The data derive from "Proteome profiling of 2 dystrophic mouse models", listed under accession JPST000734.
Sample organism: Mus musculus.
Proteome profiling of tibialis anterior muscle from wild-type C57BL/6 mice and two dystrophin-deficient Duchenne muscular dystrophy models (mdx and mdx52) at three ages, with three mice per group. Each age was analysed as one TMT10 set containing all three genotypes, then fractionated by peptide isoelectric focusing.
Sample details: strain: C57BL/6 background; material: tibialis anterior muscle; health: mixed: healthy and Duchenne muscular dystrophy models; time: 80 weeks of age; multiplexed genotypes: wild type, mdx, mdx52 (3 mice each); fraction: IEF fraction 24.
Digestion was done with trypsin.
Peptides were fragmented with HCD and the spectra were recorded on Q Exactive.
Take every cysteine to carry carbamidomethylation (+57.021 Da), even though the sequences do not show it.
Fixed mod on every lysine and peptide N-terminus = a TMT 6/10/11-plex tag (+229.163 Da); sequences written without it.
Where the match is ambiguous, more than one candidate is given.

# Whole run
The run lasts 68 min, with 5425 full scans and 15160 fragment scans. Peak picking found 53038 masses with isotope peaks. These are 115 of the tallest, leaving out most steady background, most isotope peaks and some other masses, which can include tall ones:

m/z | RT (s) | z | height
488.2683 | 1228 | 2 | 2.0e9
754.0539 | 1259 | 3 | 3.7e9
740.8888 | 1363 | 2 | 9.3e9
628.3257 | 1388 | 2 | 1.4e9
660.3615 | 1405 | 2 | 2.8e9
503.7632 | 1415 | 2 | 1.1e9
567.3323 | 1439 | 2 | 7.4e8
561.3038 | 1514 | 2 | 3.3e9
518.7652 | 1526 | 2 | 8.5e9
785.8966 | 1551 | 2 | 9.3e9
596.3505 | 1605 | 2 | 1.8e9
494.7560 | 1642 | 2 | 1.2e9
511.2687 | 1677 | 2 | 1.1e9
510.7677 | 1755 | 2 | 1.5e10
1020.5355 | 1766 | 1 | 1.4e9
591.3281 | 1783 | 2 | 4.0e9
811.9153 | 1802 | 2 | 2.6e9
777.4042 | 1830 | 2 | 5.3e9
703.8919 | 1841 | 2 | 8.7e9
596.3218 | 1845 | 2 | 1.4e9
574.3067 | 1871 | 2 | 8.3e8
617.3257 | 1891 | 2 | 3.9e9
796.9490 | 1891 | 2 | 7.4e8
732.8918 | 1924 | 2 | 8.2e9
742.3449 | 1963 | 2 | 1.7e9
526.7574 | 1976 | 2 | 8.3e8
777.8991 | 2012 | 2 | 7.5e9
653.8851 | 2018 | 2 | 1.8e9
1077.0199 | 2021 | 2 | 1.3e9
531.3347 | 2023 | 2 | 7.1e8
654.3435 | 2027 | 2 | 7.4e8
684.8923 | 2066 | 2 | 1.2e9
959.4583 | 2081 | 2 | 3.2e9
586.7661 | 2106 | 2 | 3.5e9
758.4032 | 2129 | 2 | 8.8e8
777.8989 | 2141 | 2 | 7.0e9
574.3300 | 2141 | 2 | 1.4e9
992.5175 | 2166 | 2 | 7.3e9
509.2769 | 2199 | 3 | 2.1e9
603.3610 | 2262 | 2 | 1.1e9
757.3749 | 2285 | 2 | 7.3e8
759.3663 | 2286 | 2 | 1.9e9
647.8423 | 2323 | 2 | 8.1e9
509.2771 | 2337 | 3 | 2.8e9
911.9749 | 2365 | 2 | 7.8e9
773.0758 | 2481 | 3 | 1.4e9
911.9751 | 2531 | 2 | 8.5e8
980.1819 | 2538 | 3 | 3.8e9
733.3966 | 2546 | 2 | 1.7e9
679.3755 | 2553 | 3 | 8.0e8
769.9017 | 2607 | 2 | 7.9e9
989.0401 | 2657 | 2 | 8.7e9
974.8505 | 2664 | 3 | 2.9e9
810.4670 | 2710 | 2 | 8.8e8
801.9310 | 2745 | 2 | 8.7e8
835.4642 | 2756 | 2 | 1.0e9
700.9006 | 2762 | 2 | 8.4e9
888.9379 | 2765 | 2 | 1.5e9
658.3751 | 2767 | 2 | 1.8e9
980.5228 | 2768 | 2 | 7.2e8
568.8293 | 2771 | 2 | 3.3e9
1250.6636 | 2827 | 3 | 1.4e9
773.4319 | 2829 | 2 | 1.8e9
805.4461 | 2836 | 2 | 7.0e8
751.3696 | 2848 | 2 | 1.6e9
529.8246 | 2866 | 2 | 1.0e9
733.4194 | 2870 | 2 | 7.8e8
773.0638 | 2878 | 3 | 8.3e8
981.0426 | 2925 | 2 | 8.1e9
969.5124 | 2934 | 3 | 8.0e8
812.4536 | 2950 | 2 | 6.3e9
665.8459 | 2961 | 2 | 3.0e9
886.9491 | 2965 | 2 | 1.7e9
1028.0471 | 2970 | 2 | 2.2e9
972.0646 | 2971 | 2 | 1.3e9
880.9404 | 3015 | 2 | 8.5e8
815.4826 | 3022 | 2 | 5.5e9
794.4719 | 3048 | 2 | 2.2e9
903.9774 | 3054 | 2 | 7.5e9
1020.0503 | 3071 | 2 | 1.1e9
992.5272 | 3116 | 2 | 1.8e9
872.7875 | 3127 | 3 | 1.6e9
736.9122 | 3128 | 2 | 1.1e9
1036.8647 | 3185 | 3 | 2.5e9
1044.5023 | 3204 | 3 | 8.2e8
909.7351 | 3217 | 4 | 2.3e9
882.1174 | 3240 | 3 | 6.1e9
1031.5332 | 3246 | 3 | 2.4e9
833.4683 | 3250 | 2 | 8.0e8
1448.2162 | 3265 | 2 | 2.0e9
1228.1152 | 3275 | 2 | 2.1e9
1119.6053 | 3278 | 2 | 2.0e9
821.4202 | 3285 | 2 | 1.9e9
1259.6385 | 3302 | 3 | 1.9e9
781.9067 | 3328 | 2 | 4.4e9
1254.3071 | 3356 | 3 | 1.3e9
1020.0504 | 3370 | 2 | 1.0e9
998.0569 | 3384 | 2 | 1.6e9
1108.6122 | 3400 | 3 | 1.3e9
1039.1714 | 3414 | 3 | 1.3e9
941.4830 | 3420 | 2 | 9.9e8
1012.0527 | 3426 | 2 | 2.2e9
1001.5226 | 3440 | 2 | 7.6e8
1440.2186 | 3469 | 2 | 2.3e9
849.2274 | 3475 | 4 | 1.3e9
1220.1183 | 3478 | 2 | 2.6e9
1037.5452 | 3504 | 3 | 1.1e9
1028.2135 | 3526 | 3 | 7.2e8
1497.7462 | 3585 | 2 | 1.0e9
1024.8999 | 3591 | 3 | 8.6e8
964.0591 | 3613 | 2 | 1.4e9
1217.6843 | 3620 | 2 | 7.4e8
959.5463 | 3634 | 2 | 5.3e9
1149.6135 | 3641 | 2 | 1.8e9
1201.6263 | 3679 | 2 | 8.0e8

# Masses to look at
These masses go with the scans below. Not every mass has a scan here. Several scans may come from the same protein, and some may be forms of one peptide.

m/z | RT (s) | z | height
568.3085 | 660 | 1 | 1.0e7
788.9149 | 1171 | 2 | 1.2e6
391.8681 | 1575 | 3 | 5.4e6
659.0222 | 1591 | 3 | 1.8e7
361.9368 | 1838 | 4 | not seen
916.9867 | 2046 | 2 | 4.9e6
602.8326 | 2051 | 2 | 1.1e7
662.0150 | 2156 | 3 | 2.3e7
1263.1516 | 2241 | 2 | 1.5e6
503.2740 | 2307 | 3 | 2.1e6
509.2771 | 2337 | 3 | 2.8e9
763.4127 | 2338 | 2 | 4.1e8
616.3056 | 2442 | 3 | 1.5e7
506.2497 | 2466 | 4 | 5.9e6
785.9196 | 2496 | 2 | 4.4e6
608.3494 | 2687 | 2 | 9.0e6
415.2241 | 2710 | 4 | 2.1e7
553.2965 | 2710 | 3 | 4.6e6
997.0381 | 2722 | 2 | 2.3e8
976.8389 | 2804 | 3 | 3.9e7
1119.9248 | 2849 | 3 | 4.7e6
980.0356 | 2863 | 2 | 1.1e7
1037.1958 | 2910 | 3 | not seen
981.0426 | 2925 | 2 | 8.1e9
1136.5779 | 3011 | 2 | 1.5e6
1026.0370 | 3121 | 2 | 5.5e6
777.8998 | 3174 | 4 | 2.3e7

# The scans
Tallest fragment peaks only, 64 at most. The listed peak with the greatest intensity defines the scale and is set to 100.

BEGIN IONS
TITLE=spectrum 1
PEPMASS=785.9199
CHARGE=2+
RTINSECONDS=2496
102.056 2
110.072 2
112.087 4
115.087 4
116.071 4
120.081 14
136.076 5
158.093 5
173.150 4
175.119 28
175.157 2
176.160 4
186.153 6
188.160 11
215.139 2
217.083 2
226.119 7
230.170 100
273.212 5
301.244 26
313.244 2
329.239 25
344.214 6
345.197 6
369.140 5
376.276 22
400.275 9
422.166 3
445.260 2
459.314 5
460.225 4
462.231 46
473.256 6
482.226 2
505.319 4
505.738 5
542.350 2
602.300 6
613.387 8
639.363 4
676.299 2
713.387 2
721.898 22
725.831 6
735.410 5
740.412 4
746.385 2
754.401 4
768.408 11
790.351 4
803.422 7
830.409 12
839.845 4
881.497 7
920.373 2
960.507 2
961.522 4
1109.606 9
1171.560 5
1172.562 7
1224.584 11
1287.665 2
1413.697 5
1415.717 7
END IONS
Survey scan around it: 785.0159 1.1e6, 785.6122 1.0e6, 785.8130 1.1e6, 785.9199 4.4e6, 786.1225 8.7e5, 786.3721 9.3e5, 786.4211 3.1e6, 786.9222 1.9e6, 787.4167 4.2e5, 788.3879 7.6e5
Assignment: VAE(-h2o)QELLDASER
Match probability: 80%
Also possible: VAEQE(-h2o)LLDASER 10%
These differ only in where the modification sits.
From: Myosin-4 (Myh4, Q5SX39)
Annotation (best match): {"imm. E": 102.056, "imm. R-NH3": 112.087, "y_1-NH3": 158.093, "y_1": 175.119, "cleaved tag": 230.170, "a_1": 301.244, "b_1": 329.239, "internal E(-h2o)QE": 369.140, "b_2": 400.275, "y_4": 462.231, "internal E(-h2o)QEL": 482.226, "b_4": 639.363, "a_5": 740.412, "b_5": 768.408, "y_7": 803.422, "b_6": 881.497, "b_8": 1109.606, "y_10": 1171.560, "y_10+i": 1172.562, "y_11-H2O": 1224.584}

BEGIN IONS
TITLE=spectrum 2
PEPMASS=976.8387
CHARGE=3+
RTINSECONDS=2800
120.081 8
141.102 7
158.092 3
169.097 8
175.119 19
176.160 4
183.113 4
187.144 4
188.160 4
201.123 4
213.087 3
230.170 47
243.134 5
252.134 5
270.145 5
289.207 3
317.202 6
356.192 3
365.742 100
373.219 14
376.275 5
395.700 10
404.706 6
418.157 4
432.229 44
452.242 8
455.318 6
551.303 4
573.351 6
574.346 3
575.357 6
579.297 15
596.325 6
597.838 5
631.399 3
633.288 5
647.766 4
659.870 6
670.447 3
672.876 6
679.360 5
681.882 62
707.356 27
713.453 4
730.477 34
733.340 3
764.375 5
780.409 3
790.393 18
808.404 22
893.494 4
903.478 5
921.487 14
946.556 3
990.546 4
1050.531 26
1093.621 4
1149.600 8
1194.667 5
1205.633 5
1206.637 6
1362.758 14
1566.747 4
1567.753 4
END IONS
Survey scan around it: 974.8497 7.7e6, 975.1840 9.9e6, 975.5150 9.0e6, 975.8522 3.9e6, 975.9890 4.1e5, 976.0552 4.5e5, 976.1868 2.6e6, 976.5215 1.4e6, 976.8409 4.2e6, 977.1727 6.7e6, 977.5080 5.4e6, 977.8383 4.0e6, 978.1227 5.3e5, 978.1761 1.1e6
Assignment: SDFQTLEVTSNDPATFTDKPTR
Match probability: 99%
Also possible: none in contention
From: Platelet endothelial cell adhesion molecule (Pecam1, Q08481)
Annotation: {"imm. F": 120.081, "internal PA-CO": 141.102, "y_1-NH3": 158.092, "internal PA": 169.097, "y_1": 175.119, "internal VT-H2O": 183.113, "internal VT": 201.123, "internal DP": 213.087, "cleaved tag": 230.170, "internal LE": 243.134, "internal PAT-H2O": 252.134, "internal PAT": 270.145, "a_1": 289.207, "b_1": 317.202, "y_3-NH3": 356.192, "y_4(2+)": 365.742, "y_3": 373.219, "internal TSND": 418.157, "b_2": 432.229, "internal KP": 455.318, "a_3": 551.303, "b_3": 579.297, "y_8(2+)": 597.838, "internal PATFTD": 633.288, "y_10-H2O(2+)": 672.876, "a_4": 679.360, "y_10(2+)": 681.882, "b_4": 707.356, "y_4-NH3": 713.453, "y_4": 730.477, "a_5": 780.409, "b_5-H2O": 790.393, "b_5": 808.404, "a_6": 893.494, "b_6-H2O": 903.478, "b_6": 921.487, "y_6": 946.556, "b_7": 1050.531, "y_7": 1093.621, "b_8": 1149.600, "y_8": 1194.667, "y_10": 1362.758, "b_12": 1566.747, "b_12+i": 1567.753}

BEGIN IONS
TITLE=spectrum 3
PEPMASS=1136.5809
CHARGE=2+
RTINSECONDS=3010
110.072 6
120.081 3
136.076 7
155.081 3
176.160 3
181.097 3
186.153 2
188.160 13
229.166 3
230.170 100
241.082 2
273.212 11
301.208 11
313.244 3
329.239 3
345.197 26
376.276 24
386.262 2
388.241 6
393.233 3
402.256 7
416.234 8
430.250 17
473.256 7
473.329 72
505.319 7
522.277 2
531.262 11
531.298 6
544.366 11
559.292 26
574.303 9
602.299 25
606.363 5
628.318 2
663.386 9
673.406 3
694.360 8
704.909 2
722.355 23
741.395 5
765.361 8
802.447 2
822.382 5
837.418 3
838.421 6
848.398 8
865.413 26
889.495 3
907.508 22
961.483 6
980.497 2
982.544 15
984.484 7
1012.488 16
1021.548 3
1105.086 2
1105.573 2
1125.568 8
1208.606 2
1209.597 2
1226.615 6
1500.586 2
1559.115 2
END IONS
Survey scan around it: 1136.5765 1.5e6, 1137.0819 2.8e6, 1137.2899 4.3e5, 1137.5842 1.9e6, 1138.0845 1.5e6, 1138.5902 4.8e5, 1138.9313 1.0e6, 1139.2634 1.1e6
Assignment: AEEYE(me)FLTPM(ox)EEAPK
Match probability: 85%
Also possible: AEEYE(me)FLTP(ox)MEEAPK 5%
These differ only in where the modification sits.
From: Rho GDP-dissociation inhibitor 1 (Arhgdia, Q99PT1)
Annotation (best match): {"imm. F": 120.081, "imm. Y": 136.076, "cleaved tag": 230.170, "a_1": 273.212, "b_1": 301.208, "y_1": 376.276, "a_2": 402.256, "b_2": 430.250, "y_2": 473.329, "a_3": 531.298, "y_3": 544.366, "b_3": 559.292, "y_8(2+)": 574.303, "y_4": 673.406, "a_4": 694.360, "b_4": 722.355, "y_5": 802.447, "a_5": 837.418, "b_5": 865.413, "y_7-CH4SO": 982.544, "a_6": 984.484, "b_6": 1012.488, "b_7": 1125.568, "b_8-H2O": 1208.606, "b_8": 1226.615}

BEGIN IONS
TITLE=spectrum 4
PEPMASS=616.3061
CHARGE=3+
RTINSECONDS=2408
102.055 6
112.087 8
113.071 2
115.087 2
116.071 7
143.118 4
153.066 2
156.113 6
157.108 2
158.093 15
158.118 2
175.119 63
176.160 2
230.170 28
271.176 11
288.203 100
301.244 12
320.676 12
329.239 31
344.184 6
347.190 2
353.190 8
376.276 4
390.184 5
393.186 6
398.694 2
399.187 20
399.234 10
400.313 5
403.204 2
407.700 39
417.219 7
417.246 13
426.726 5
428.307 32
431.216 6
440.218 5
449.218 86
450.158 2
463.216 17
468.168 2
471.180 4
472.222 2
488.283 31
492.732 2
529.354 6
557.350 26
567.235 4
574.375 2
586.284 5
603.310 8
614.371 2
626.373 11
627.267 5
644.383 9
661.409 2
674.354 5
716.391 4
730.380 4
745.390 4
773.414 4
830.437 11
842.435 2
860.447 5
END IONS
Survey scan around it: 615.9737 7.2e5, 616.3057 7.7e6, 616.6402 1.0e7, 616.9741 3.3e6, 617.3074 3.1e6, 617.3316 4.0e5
Assignment: no confident match

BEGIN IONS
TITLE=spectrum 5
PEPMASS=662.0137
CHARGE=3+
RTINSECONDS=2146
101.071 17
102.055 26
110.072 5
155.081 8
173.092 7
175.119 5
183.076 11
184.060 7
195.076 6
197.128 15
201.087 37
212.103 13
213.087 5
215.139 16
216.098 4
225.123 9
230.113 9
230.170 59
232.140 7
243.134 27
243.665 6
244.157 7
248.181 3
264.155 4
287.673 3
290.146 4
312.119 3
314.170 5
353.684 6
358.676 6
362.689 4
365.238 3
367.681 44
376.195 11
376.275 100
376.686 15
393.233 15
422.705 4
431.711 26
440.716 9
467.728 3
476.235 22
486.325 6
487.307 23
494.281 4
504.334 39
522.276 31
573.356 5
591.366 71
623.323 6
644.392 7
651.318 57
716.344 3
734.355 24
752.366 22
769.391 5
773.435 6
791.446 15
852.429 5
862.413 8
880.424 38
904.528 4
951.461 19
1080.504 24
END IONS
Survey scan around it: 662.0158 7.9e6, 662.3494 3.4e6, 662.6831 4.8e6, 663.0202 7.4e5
Assignment: YEETQAELEASQK
Match probability: 99%
Also possible: none in contention
From: Myosin-4 (Myh4, Q5SX39)
Annotation: {"imm. Q": 101.071, "imm. E": 102.055, "internal AE-CO": 173.092, "internal AE-H2O": 183.076, "internal AE": 201.087, "internal TQ-H2O": 212.103, "internal EL-CO": 215.139, "internal SQ": 216.098, "internal EL-H2O": 225.123, "internal TQ": 230.113, "cleaved tag": 230.170, "internal EL": 243.134, "y_2-NH3(2+)": 244.157, "y_3-NH3(2+)": 287.673, "internal AEL": 314.170, "a_1": 365.238, "y_1": 376.275, "b_1": 393.233, "y_2-H2O": 486.325, "y_2-NH3": 487.307, "a_2": 494.281, "y_2": 504.334, "b_2": 522.276, "y_3-H2O": 573.356, "y_3": 591.366, "a_3": 623.323, "y_4-H2O": 644.392, "b_3": 651.318, "b_4-H2O": 734.355, "b_4": 752.366, "y_5-H2O": 773.435, "y_5": 791.446, "a_5": 852.429, "b_5-H2O": 862.413, "b_5": 880.424, "y_6": 904.528, "b_6": 951.461, "b_7": 1080.504}

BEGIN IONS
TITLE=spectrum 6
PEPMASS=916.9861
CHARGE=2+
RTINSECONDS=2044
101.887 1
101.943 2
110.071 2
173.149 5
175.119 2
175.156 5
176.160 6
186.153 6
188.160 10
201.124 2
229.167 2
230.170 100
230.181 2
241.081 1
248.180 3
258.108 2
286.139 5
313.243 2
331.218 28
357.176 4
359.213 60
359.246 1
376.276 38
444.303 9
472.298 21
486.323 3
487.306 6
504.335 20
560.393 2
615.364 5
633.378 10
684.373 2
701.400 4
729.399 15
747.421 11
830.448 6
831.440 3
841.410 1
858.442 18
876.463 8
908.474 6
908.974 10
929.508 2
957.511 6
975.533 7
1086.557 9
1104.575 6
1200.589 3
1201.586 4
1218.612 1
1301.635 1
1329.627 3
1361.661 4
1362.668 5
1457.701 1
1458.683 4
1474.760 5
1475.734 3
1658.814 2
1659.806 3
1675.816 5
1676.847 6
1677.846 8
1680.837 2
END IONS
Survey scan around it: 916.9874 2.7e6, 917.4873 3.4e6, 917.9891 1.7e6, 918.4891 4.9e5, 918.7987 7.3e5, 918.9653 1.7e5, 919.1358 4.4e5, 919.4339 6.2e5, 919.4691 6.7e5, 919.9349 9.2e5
Assignment: ELE(me)NEVENEQK
Match probability: 90%
Also possible: none in contention
From: Myosin-4 (Myh4, Q5SX39)
Annotation: {"cleaved tag": 230.170, "internal E(me)N": 258.108, "a_1": 331.218, "b_1": 359.213, "y_1-NH3": 359.246, "y_1": 376.276, "a_2": 444.303, "b_2": 472.298, "y_2-H2O": 486.323, "y_2-NH3": 487.306, "y_2": 504.335, "y_3-H2O": 615.364, "y_3": 633.378, "a_4": 701.400, "b_4": 729.399, "y_4": 747.421, "a_5": 830.448, "b_5-NH3": 841.410, "b_5": 858.442, "y_5": 876.463, "precursor-NH3(2+)": 908.474, "precursor-NH3(2+)+i": 908.974, "b_6": 957.511, "y_6": 975.533, "b_7": 1086.557, "y_7": 1104.575, "b_8": 1200.589, "y_8-NH3": 1201.586, "y_8": 1218.612, "b_9": 1329.627, "b_10": 1457.701, "y_10": 1474.760}

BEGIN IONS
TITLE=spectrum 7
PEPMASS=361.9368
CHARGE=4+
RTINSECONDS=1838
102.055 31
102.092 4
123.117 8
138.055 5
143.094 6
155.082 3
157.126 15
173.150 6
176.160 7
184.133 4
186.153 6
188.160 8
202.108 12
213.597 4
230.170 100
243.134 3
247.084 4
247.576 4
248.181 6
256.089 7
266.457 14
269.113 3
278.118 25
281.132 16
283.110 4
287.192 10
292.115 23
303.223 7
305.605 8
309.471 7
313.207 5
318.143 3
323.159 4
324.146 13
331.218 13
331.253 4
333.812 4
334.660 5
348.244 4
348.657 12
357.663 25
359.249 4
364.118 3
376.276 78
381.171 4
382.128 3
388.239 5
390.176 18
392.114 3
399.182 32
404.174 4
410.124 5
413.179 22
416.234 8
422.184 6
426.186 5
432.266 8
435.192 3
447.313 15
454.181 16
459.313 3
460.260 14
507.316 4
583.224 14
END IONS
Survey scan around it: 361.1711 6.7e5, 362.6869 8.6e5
Assignment: TEELEEAK with a calcium ion in place of two protons (+37.947 Da) (unlocalised)
Match probability: 90%
Also possible: none in contention
From: Myosin-4 (Myh4, Q5SX39) (or a close relative)
Annotation: {"imm. E": 102.055, "cleaved tag": 230.170, "a_1": 303.223, "b_1": 331.218, "y_1-NH3": 359.249, "y_1": 376.276, "a_2": 432.266, "y_2": 447.313, "b_2": 460.260}

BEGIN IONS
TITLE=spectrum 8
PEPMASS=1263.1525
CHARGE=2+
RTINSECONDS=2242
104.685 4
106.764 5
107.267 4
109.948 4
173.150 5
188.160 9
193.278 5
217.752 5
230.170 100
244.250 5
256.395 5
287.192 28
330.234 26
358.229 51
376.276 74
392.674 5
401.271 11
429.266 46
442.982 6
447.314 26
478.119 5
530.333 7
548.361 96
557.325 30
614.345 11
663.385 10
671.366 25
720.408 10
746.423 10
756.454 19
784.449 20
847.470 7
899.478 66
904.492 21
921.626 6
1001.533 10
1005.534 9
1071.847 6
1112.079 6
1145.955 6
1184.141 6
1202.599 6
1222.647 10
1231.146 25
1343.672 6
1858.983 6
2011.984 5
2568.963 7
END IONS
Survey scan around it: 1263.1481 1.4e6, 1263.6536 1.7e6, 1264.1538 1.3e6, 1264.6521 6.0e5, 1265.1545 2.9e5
Assignment: GAAQGGLDTSNAALTGTM(ox)DTAK
Match probability: 99%
Also possible: none in contention
From: Perilipin-4 (Plin4, O88492)
Annotation: {"cleaved tag": 230.170, "b_1": 287.192, "a_2": 330.234, "b_2": 358.229, "y_1": 376.276, "a_3": 401.271, "b_3": 429.266, "y_2": 447.314, "y_3": 548.361, "b_4": 557.325, "b_5": 614.345, "y_4": 663.385, "b_6": 671.366, "y_5-CH4SO": 746.423, "a_7": 756.454, "b_7": 784.449, "y_6-CH4SO": 847.470, "b_8": 899.478, "y_7-CH4SO": 904.492, "precursor-CH4SO(2+)": 1231.146, "b_13": 1343.672}

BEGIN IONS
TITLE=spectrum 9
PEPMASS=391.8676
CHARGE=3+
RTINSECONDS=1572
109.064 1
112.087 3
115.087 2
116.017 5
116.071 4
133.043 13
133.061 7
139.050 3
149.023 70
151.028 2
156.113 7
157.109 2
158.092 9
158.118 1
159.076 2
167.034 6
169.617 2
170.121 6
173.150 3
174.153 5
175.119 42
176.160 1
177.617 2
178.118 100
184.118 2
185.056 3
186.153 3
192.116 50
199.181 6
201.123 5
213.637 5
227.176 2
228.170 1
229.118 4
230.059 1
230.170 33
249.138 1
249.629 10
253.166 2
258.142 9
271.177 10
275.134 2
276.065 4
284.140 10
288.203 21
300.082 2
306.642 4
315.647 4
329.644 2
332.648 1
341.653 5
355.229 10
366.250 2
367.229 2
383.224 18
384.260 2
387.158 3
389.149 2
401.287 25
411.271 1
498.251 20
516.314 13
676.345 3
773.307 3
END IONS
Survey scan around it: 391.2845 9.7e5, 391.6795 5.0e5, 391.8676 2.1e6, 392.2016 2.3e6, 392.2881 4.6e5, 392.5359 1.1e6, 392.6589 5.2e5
Assignment: H(ox)DCDLLR
Match probability: 75%
Also possible: something else 25%
From: Myosin-4 (Myh4, Q5SX39) (or a close relative), if the peptide is right
Annotation: {"imm. R-NH3": 112.087, "imm. C(cam)": 133.043, "y_1-H2O": 157.109, "y_1-NH3": 158.092, "y_1": 175.119, "b_1(2+)": 192.116, "cleaved tag": 230.170, "b_2(2+)": 249.629, "y_2-NH3": 271.177, "y_2": 288.203, "b_3(2+)": 329.644, "a_1": 355.229, "b_1": 383.224, "y_3-NH3": 384.260, "b_4(2+)": 387.158, "internal CDL": 389.149, "y_3": 401.287, "b_2": 498.251, "y_4": 516.314, "y_5": 676.345, "b_4": 773.307}

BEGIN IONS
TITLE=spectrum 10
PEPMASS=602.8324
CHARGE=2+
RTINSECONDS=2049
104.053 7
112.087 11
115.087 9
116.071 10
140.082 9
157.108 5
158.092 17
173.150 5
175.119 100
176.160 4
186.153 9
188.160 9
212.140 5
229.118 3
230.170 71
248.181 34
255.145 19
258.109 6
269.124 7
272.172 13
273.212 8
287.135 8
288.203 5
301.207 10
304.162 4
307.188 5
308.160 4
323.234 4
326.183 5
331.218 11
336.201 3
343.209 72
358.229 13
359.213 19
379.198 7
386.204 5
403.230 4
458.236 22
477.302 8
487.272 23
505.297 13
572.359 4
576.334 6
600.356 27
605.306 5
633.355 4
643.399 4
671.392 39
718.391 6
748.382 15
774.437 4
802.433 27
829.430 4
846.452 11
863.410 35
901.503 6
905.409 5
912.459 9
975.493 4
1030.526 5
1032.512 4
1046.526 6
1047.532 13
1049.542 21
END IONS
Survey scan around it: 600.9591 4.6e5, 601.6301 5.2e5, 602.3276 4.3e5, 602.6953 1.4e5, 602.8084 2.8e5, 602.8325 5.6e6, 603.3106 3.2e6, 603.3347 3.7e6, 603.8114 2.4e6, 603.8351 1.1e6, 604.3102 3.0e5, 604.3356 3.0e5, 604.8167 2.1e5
Assignment: EQLAMVER
Match probability: 99%
Also possible: none in contention
From: Myosin-4 (Myh4, Q5SX39) (or a close relative)
Annotation: {"imm. M": 104.053, "imm. R-NH3": 112.087, "y_1-H2O": 157.108, "y_1-NH3": 158.092, "y_1": 175.119, "cleaved tag": 230.170, "y_2-NH3": 287.135, "y_2": 304.162, "a_1": 331.218, "b_1": 359.213, "y_3-NH3": 386.204, "y_3": 403.230, "b_2": 487.272, "a_3": 572.359, "b_3": 600.356, "y_5": 605.306, "a_4": 643.399, "b_4": 671.392, "y_6": 718.391, "a_5": 774.437, "b_5": 802.433, "y_7-NH3": 829.430, "y_7": 846.452, "b_6": 901.503}

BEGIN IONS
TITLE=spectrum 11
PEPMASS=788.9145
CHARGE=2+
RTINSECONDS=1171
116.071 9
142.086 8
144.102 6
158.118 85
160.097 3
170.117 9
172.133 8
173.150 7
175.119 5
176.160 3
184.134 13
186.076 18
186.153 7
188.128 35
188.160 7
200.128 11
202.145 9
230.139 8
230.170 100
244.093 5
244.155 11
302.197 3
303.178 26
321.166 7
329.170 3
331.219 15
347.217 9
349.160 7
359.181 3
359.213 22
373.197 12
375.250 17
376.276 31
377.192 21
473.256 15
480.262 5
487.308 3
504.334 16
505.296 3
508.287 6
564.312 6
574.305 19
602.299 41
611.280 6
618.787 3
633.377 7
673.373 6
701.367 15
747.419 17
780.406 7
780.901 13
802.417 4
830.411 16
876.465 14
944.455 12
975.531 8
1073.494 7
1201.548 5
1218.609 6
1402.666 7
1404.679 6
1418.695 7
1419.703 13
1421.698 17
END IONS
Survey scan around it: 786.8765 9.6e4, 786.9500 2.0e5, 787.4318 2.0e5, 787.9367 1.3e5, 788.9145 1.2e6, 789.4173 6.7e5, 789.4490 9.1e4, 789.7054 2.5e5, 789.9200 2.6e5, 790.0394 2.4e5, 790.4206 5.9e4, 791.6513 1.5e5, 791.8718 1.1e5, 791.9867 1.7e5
Against scan 6, this peptide measures about 256.14 Da lighter. Shared peaks include that scan's b_1, y_1, y_2, y_3, y_4, y_5, y_6 and y_8. Moved by the same mass: that scan's b_4 to 473.256 (b_2 here), b_5 to 602.299 (b_3 here), b_6 to 701.367 (b_4 here), b_7 to 830.411 (b_5 here), b_8 to 944.455 (b_6 here).
Assignment: ENEVENEQK
Match probability: 99%
Also possible: none in contention
From: Myosin-4 (Myh4, Q5SX39)
Annotation: {"cleaved tag": 230.170, "a_1": 331.219, "b_1": 359.213, "y_1": 376.276, "b_2": 473.256, "y_2-NH3": 487.308, "y_2": 504.334, "a_3": 574.305, "b_3": 602.299, "y_3": 633.377, "a_4": 673.373, "b_4": 701.367, "y_4": 747.419, "precursor-NH3(2+)": 780.406, "precursor-NH3(2+)+i": 780.901, "a_5": 802.417, "b_5": 830.411, "y_5": 876.465, "b_6": 944.455, "y_6": 975.531, "b_7": 1073.494, "b_8": 1201.548, "y_8": 1218.609}

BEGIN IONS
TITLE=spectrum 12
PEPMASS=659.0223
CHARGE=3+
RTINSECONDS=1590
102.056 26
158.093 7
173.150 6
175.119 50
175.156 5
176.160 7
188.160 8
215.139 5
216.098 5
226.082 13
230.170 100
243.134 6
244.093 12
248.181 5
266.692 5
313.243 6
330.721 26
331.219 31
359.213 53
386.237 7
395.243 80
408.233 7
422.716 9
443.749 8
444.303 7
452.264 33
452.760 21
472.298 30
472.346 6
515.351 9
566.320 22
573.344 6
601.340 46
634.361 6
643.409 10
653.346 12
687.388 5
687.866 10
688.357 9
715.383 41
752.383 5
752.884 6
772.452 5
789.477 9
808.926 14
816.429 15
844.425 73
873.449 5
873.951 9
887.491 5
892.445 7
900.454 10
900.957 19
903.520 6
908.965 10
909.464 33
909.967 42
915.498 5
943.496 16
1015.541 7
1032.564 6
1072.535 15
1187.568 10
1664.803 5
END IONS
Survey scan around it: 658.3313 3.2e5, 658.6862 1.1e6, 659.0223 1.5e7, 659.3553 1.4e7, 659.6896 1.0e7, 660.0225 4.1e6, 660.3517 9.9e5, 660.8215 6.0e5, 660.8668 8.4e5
Assignment: ELENEVENEQKR
Match probability: 99%
Also possible: none in contention
From: Myosin-4 (Myh4, Q5SX39)
Annotation: {"imm. E": 102.056, "y_1-NH3": 158.093, "y_1": 175.119, "internal LE-CO": 215.139, "internal EN-CO": 216.098, "internal EN-H2O": 226.082, "cleaved tag": 230.170, "internal LE": 243.134, "internal EN": 244.093, "y_2(2+)": 266.692, "y_3(2+)": 330.721, "a_1": 331.219, "b_1": 359.213, "y_4-H2O(2+)": 386.237, "y_4(2+)": 395.243, "y_5-NH3(2+)": 443.749, "a_2": 444.303, "y_5(2+)": 452.264, "b_2": 472.298, "y_2-NH3": 515.351, "y_7(2+)": 566.320, "a_3": 573.344, "b_3": 601.340, "y_3-NH3": 643.409, "precursor-NH3(3+)": 653.346, "a_4": 687.388, "y_9(2+)": 687.866, "b_4": 715.383, "y_10(2+)": 752.383, "y_10(2+)+i": 752.884, "y_4-NH3": 772.452, "y_4": 789.477, "y_11(2+)": 808.926, "a_5": 816.429, "b_5": 844.425, "y_5": 903.520, "a_6": 915.498, "b_6": 943.496, "y_6-NH3": 1015.541, "y_6": 1032.564, "b_7": 1072.535}

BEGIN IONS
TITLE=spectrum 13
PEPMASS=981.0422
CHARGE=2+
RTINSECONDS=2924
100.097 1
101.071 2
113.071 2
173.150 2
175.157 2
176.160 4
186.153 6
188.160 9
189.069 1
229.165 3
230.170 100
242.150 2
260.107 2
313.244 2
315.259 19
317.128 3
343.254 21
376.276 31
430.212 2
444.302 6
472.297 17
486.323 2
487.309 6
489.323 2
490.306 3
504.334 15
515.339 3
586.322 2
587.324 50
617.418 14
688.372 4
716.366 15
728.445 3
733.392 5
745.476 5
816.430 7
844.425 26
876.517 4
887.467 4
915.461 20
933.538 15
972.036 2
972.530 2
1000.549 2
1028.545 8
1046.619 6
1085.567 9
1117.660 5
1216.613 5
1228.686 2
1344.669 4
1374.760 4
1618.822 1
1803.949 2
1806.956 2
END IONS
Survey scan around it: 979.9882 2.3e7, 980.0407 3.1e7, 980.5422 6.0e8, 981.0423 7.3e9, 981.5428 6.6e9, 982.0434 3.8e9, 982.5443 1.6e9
Assignment: IEDEQALGMQLQK
Match probability: 99%
Also possible: none in contention
From: Myosin-4 (Myh4, Q5SX39) (or a close relative)
Annotation: {"imm. Q": 101.071, "internal GM": 189.069, "cleaved tag": 230.170, "internal QL": 242.150, "internal MQ": 260.107, "a_1": 315.259, "internal GMQ": 317.128, "b_1": 343.254, "y_1": 376.276, "internal LGMQ": 430.212, "a_2": 444.302, "b_2": 472.297, "y_2-H2O": 486.323, "y_2-NH3": 487.309, "y_2": 504.334, "b_3": 587.324, "y_3": 617.418, "a_4": 688.372, "b_4": 716.366, "y_4-NH3": 728.445, "y_4": 745.476, "a_5": 816.430, "b_5": 844.425, "y_5": 876.517, "a_6": 887.467, "b_6": 915.461, "y_6": 933.538, "precursor-H2O(2+)": 972.036, "precursor-NH3(2+)": 972.530, "a_7": 1000.549, "b_7": 1028.545, "y_7": 1046.619, "b_8": 1085.567, "y_8": 1117.660, "b_9": 1216.613, "y_9-NH3": 1228.686, "b_10": 1344.669, "y_10": 1374.760, "y_12": 1618.822}

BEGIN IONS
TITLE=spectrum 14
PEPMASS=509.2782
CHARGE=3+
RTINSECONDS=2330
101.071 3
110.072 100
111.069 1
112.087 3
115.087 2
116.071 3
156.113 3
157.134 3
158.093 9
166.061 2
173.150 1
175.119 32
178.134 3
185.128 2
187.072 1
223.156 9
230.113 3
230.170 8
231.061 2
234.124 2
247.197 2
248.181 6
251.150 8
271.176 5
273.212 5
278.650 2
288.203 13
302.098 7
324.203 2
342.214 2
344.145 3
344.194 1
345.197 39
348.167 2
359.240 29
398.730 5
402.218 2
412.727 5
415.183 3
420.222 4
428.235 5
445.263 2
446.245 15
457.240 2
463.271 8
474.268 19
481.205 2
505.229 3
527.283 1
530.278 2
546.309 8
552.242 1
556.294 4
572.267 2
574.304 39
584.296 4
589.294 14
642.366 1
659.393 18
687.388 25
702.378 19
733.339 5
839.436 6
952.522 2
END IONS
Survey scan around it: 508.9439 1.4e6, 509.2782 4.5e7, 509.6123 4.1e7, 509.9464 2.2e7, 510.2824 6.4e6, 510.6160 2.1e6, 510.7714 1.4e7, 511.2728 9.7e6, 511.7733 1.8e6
Assignment: DTQLHLDDALR
Match probability: 99%
Also possible: none in contention
From: Myosin-4 (Myh4, Q5SX39) (or a close relative)
Annotation: {"imm. Q": 101.071, "imm. H": 110.072, "imm. R-NH3": 112.087, "internal AL-CO": 157.134, "y_1-NH3": 158.093, "y_1": 175.119, "internal AL": 185.128, "internal DA": 187.072, "internal LH-CO": 223.156, "internal TQ": 230.113, "cleaved tag": 230.170, "internal DD": 231.061, "internal LH": 251.150, "y_2-NH3": 271.176, "y_2": 288.203, "internal DDA": 302.098, "y_3-NH3": 342.214, "internal LDD": 344.145, "b_1": 345.197, "y_3": 359.240, "b_5(2+)": 412.727, "internal LDDA": 415.183, "y_7(2+)": 420.222, "b_2-H2O": 428.235, "b_2": 446.245, "y_4-NH3": 457.240, "y_4": 474.268, "internal HLDD": 481.205, "a_3": 546.309, "b_3-H2O": 556.294, "y_5-NH3": 572.267, "b_3": 574.304, "b_8(2+)": 584.296, "y_5": 589.294, "a_4": 659.393, "b_4": 687.388, "y_6": 702.378, "y_7": 839.436, "y_8": 952.522}

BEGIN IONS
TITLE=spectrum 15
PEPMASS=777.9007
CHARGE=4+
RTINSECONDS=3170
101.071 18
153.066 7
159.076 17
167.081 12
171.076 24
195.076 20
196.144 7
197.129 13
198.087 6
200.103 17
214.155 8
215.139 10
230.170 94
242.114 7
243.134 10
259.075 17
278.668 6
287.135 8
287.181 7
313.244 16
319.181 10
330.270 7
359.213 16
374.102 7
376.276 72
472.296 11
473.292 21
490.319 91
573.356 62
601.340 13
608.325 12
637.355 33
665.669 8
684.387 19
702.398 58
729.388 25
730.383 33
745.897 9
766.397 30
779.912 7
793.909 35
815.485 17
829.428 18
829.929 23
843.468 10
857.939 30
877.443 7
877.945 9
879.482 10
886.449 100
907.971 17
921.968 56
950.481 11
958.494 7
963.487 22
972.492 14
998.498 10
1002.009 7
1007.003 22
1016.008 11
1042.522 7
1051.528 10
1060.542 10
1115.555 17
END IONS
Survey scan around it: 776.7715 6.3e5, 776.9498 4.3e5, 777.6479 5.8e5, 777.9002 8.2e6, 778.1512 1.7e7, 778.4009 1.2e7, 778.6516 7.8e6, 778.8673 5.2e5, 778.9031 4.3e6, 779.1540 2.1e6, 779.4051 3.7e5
Assignment: ELEEISERLEEAGGATSAQIEM(ox)NK
Match probability: 99%
Also possible: none in contention
From: Myosin-4 (Myh4, Q5SX39) (or a close relative)
Annotation: {"imm. Q": 101.071, "internal SA": 159.076, "internal AQ": 200.103, "internal LE-CO": 215.139, "cleaved tag": 230.170, "internal LE": 243.134, "internal SAQ": 287.135, "y_3-CH4SO(2+)": 287.181, "y_3(2+)": 319.181, "b_1": 359.213, "y_1": 376.276, "b_2": 472.296, "y_2-NH3": 473.292, "y_2": 490.319, "y_3-CH4SO": 573.356, "b_3": 601.340, "b_8(2+)": 608.325, "y_3": 637.355, "y_4-CH4SO": 702.398, "b_10(2+)": 729.388, "b_4": 730.383, "y_4": 766.397, "b_11(2+)": 793.909, "y_5-CH4SO": 815.485, "b_12(2+)": 829.428, "b_12(2+)+i": 829.929, "b_5": 843.468, "b_13(2+)": 857.939, "b_14-H2O(2+)": 877.443, "b_14-H2O(2+)+i": 877.945, "y_5": 879.482, "b_14(2+)": 886.449, "b_15(2+)": 921.968, "b_16-H2O(2+)": 963.487, "b_16(2+)": 972.492, "b_17-H2O(2+)": 1007.003, "b_17(2+)": 1016.008, "b_18-H2O(2+)": 1042.522, "b_18(2+)": 1051.528, "b_19(2+)": 1115.555}

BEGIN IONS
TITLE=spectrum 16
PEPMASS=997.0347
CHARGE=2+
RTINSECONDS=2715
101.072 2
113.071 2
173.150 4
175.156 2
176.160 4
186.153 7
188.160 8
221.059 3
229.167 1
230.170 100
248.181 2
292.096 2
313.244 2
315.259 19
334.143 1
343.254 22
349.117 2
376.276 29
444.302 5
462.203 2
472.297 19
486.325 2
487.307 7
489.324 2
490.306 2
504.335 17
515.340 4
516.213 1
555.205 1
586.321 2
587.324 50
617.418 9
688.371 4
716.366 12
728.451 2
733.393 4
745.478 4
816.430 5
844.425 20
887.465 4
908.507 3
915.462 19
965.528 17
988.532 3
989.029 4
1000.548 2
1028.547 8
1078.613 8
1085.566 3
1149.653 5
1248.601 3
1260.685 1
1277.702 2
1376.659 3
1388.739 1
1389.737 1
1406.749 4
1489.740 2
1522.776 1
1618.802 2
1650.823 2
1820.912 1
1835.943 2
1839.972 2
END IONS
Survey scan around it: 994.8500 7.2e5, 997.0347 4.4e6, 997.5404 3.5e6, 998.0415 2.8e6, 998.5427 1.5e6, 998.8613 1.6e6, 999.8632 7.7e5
Relative to scan 13, the neutral mass is about 31.99 Da heavier. Shared peaks include that scan's b_5, b_6, b_7, b_8, y_1, y_2, y_3 and y_4. Shifted by that mass: that scan's b_9 to 1248.601, b_10 to 1376.659, y_5 to 908.507, y_6 to 965.528, y_7 to 1078.613.
Assignment: IEDEQALGM(diox)QLQK
Match probability: 90%
Also possible: none in contention
From: Myosin-4 (Myh4, Q5SX39) (or a close relative)
Annotation: {"imm. Q": 101.072, "internal GM(diox)": 221.059, "cleaved tag": 230.170, "internal M(diox)Q": 292.096, "a_1": 315.259, "internal LGM(diox)": 334.143, "b_1": 343.254, "internal GM(diox)Q": 349.117, "y_1": 376.276, "a_2": 444.302, "internal LGM(diox)Q": 462.203, "b_2": 472.297, "y_2-H2O": 486.325, "y_2-NH3": 487.307, "y_2": 504.335, "b_3": 587.324, "y_3": 617.418, "a_4": 688.371, "b_4": 716.366, "y_4-NH3": 728.451, "y_4": 745.478, "a_5": 816.430, "b_5": 844.425, "a_6": 887.465, "y_5": 908.507, "b_6": 915.462, "y_6": 965.528, "precursor-NH3(2+)": 988.532, "precursor-NH3(2+)+i": 989.029, "a_7": 1000.548, "b_7": 1028.547, "y_7": 1078.613, "b_8": 1085.566, "y_8": 1149.653, "b_9": 1248.601, "y_9-NH3": 1260.685, "y_9": 1277.702, "b_10": 1376.659, "y_10-H2O": 1388.739, "y_10-NH3": 1389.737, "y_10": 1406.749, "b_11": 1489.740, "y_12": 1650.823}

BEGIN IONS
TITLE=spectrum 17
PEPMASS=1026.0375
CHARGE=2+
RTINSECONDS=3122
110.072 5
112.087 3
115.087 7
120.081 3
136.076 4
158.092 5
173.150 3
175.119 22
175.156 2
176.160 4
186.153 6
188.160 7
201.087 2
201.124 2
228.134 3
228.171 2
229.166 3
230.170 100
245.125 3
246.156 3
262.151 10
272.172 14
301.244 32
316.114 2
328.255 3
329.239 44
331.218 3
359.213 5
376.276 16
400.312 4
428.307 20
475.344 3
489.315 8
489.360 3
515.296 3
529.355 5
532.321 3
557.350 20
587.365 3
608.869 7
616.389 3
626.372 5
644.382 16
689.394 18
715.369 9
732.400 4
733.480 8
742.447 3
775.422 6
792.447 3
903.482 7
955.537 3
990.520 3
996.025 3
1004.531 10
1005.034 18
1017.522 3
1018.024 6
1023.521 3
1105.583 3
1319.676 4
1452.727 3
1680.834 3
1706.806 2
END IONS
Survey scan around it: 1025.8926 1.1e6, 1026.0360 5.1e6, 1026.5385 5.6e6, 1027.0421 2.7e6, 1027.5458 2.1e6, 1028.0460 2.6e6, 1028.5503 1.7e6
Assignment: VVESMQSTLDAEIRSR picked at isotope +1
Match probability: 90%
Also possible: none in contention
From: Myosin-4 (Myh4, Q5SX39) (or a close relative)
Annotation: {"imm. R-NH3": 112.087, "y_1-NH3": 158.092, "y_1": 175.119, "cleaved tag": 230.170, "y_2-NH3": 245.125, "y_2": 262.151, "a_1": 301.244, "internal DAE": 316.114, "b_1": 329.239, "a_2": 400.312, "b_2": 428.307, "a_3": 529.355, "b_3": 557.350, "a_4": 616.389, "b_4-H2O": 626.372, "b_4": 644.382, "b_5": 775.422, "b_6": 903.482, "b_7": 990.520, "b_10": 1319.676}

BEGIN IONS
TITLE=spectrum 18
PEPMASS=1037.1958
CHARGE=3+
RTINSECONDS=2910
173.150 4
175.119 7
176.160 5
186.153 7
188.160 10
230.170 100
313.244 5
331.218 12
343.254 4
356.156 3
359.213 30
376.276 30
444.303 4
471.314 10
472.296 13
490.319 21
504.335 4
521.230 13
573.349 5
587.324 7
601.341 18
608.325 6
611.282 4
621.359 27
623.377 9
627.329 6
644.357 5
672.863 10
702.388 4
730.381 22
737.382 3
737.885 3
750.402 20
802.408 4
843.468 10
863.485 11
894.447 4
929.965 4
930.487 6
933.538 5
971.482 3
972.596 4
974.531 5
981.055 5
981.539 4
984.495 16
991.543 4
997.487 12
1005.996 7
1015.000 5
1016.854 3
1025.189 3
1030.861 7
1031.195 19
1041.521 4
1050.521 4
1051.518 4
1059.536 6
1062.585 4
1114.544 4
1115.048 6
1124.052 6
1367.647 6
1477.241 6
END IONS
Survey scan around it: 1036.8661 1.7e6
Assignment: ELEEISERLEEAGGATSAQIEM(ox)NK picked at isotope +1
Match probability: 60%
Also possible: ELEEISERLEEAGGATSAQ(deam)IEM(ox)NK 15%; something else 25%
From: Myosin-4 (Myh4, Q5SX39) (or a close relative), if the peptide is right
Annotation (best match): {"cleaved tag": 230.170, "a_1": 331.218, "b_1": 359.213, "y_1": 376.276, "a_2": 444.303, "b_2": 472.296, "y_2": 490.319, "a_3": 573.349, "b_3": 601.341, "b_8(2+)": 608.325, "a_4": 702.388, "b_4": 730.381, "b_5": 843.468, "b_6": 930.487, "precursor-H2O(3+)": 1030.861, "precursor-NH3(3+)": 1031.195, "b_7-H2O": 1041.521, "b_18(2+)": 1051.518, "b_7": 1059.536}

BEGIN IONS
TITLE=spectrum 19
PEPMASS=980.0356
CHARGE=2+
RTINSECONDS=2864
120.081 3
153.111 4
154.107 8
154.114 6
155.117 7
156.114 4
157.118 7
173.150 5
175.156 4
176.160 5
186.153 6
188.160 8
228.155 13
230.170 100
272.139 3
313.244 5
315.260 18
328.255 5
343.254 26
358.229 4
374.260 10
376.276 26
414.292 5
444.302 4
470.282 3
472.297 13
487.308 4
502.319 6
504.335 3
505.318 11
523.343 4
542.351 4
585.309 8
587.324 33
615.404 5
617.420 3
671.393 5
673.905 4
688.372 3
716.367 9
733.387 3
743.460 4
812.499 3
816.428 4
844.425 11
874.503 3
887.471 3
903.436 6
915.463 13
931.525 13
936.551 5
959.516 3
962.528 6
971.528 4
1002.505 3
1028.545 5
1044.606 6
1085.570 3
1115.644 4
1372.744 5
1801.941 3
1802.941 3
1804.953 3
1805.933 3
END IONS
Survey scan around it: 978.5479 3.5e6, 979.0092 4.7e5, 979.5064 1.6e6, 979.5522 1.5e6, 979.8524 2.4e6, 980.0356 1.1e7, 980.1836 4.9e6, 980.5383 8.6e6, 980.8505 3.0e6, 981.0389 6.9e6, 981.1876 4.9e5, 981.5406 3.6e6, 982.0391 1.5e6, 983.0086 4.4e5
Assignment: unknown

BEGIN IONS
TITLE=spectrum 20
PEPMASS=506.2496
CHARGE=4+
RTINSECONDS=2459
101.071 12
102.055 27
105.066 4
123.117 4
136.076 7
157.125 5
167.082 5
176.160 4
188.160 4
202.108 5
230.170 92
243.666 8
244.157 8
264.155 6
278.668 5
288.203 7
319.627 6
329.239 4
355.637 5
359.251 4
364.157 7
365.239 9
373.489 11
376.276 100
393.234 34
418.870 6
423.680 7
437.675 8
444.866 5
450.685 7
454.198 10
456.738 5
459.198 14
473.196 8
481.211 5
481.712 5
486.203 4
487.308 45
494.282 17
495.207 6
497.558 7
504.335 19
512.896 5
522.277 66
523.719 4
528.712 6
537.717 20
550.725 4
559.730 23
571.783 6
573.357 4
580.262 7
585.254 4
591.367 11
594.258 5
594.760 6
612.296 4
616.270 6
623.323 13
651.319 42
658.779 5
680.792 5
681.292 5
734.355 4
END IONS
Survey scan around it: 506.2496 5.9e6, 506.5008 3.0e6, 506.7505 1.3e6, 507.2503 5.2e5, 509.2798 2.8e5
Against scan 5, this peptide measures about 37.95 Da heavier. Shared peaks include scan 5's b_1, b_2, b_3, y_1, y_2 and y_3.
Assignment: YEETQAELEASQK plus a calcium ion in place of two protons (+37.947 Da), site not determined
Match probability: 90%
Also possible: none in contention
From: Myosin-4 (Myh4, Q5SX39)
Annotation: {"imm. Q": 101.071, "imm. E": 102.055, "imm. Y": 136.076, "cleaved tag": 230.170, "y_2-NH3(2+)": 244.157, "y_1-NH3": 359.251, "a_1": 365.239, "y_1": 376.276, "b_1": 393.234, "y_2-NH3": 487.308, "a_2": 494.282, "y_2": 504.335, "b_2": 522.277, "y_8(2+)": 571.783, "y_3-H2O": 573.357, "y_3": 591.367, "a_3": 623.323, "b_3": 651.319, "b_4-H2O": 734.355}

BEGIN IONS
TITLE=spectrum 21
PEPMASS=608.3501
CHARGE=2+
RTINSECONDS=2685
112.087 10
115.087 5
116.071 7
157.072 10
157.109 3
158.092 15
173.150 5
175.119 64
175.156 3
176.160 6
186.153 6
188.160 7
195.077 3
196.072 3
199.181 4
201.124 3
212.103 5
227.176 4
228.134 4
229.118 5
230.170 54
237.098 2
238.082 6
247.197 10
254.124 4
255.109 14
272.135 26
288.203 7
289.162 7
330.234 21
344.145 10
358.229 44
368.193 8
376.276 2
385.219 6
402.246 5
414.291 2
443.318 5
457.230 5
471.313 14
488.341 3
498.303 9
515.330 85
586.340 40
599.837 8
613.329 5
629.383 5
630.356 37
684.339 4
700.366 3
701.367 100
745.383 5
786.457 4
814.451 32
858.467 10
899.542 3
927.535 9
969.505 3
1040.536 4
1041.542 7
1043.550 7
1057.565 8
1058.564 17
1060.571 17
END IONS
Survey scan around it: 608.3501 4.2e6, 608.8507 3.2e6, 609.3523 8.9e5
Assignment: QLDDLLNR
Match probability: 99%
Also possible: none in contention
From: Valine--tRNA ligase, mitochondrial (Vars2, Q3U2A8)
Annotation: {"imm. R-NH3": 112.087, "y_1-H2O": 157.109, "y_1-NH3": 158.092, "y_1": 175.119, "internal LL-CO": 199.181, "internal LD-CO": 201.124, "internal LL": 227.176, "internal LN": 228.134, "internal LD": 229.118, "cleaved tag": 230.170, "y_2-NH3": 272.135, "y_2": 289.162, "a_1": 330.234, "internal LDD": 344.145, "b_1": 358.229, "y_3-NH3": 385.219, "y_3": 402.246, "a_2": 443.318, "internal LDDL": 457.230, "b_2": 471.313, "y_4-NH3": 498.303, "y_4": 515.330, "b_3": 586.340, "precursor-NH3(2+)": 599.837, "y_5-NH3": 613.329, "y_5": 630.356, "b_4-NH3": 684.339, "b_4": 701.367, "y_6": 745.383, "a_5": 786.457, "b_5": 814.451, "y_7": 858.467, "a_6": 899.542, "b_6": 927.535}

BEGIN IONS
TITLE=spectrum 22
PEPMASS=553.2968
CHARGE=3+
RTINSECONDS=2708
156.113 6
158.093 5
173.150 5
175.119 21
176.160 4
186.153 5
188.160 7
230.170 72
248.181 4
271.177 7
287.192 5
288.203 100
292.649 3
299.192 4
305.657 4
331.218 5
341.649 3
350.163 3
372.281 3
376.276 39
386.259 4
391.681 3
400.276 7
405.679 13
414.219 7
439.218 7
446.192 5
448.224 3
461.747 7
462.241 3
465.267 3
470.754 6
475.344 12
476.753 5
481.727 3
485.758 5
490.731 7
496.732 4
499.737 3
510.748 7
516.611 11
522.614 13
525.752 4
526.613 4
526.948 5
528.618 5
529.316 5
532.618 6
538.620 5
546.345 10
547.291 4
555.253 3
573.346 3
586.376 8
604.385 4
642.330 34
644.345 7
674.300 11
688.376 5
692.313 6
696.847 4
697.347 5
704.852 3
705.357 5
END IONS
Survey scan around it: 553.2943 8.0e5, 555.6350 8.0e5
Assignment: TLEDQLSEVK plus a calcium ion in place of two protons (+37.947 Da), site not determined
Match probability: 90%
Also possible: none in contention
From: Myosin-4 (Myh4, Q5SX39)
Annotation: {"cleaved tag": 230.170, "b_1": 331.218, "y_1": 376.276, "y_2": 475.344, "y_6-H2O(2+)": 476.753, "y_6(2+)": 485.758, "precursor-H2O(3+)": 547.291, "b_3": 573.346, "y_3": 642.330, "b_4": 688.376}

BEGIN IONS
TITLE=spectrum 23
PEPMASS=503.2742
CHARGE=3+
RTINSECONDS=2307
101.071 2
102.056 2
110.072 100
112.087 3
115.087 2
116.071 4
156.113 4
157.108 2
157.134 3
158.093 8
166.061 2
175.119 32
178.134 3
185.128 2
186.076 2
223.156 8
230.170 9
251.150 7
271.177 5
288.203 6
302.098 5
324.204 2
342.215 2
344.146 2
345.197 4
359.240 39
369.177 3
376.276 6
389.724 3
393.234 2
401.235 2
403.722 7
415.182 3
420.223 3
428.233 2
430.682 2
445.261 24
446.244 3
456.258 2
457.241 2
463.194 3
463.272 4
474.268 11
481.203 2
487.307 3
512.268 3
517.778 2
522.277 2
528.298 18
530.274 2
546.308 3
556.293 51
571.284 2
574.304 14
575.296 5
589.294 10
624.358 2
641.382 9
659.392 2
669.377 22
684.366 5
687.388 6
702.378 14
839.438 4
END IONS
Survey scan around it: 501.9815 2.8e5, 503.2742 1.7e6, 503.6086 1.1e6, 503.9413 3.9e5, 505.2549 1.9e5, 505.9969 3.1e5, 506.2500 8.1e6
Assignment: none found

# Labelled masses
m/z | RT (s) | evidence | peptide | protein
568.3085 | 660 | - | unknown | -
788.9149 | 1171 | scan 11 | ENEVENEQK | Myh4
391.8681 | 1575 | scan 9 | H(ox)DCDLLR (uncertain) | Myh4 (or a close relative), if the peptide is right
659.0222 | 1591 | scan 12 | ELENEVENEQKR | Myh4
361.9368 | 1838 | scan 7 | TEELEEAK and a calcium ion in place of two protons (+37.947 Da), position not fixed by the fragments | Myh4 (or a close relative)
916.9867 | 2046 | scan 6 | ELE(me)NEVENEQK | Myh4
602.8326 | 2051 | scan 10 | EQLAMVER | Myh4 (or a close relative)
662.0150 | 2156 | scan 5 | YEETQAELEASQK | Myh4
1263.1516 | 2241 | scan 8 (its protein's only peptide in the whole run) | GAAQGGLDTSNAALTGTM(ox)DTAK | Plin4 (rests on one peptide)
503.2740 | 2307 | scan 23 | unknown | -
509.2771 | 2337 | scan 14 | DTQLHLDDALR | Myh4 (or a close relative)
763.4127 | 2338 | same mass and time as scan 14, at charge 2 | DTQLHLDDALR | Myh4 (or a close relative)
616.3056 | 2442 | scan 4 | unknown | -
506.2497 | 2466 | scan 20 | YEETQAELEASQK and a calcium ion in place of two protons (+37.947 Da), position not fixed by the fragments | Myh4
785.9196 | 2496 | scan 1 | VAE(-h2o)QELLDASER (site uncertain) | Myh4
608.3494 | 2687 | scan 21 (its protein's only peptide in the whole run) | QLDDLLNR | Vars2 (rests on one peptide)
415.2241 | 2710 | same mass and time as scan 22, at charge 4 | TLEDQLSEVK + a calcium ion in place of two protons (+37.947 Da) (site open) | Myh4
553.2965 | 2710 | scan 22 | TLEDQLSEVK plus a calcium ion in place of two protons (+37.947 Da), site not determined | Myh4
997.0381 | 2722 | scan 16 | IEDEQALGM(diox)QLQK | Myh4 (or a close relative)
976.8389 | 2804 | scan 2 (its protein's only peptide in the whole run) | SDFQTLEVTSNDPATFTDKPTR | Pecam1 (rests on one peptide)
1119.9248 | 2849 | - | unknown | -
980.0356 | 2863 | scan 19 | unknown | -
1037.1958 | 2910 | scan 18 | ELEEISERLEEAGGATSAQIEM(ox)NK picked at isotope +1 (uncertain) | Myh4 (or a close relative), if the peptide is right
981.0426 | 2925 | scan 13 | IEDEQALGMQLQK | Myh4 (or a close relative)
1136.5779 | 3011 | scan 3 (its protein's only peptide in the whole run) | AEEYE(me)FLTPM(ox)EEAPK (site uncertain) | Arhgdia (rests on one peptide)
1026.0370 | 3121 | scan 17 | VVESMQSTLDAEIRSR picked at isotope +1 | Myh4 (or a close relative)
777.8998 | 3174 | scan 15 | ELEEISERLEEAGGATSAQIEM(ox)NK | Myh4 (or a close relative)

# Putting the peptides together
- Scans 1, 5, 6, 7, 10, 11, 12, 13, 14, 15, 16, 17, 20 and 22: 12 peptides of Myosin-4 (Myh4, Q5SX39). These scans cover residues 1098-1110, 1146-1169, 1255-1264, 1387-1394, 1464-1476, 1597-1612, 1656-1666, 1673-1680, 1705-1716 and 1825-1836 of its 1939 residues. 6 of the peptides could also come from a close relative. Scans 9 and 18 may belong here too.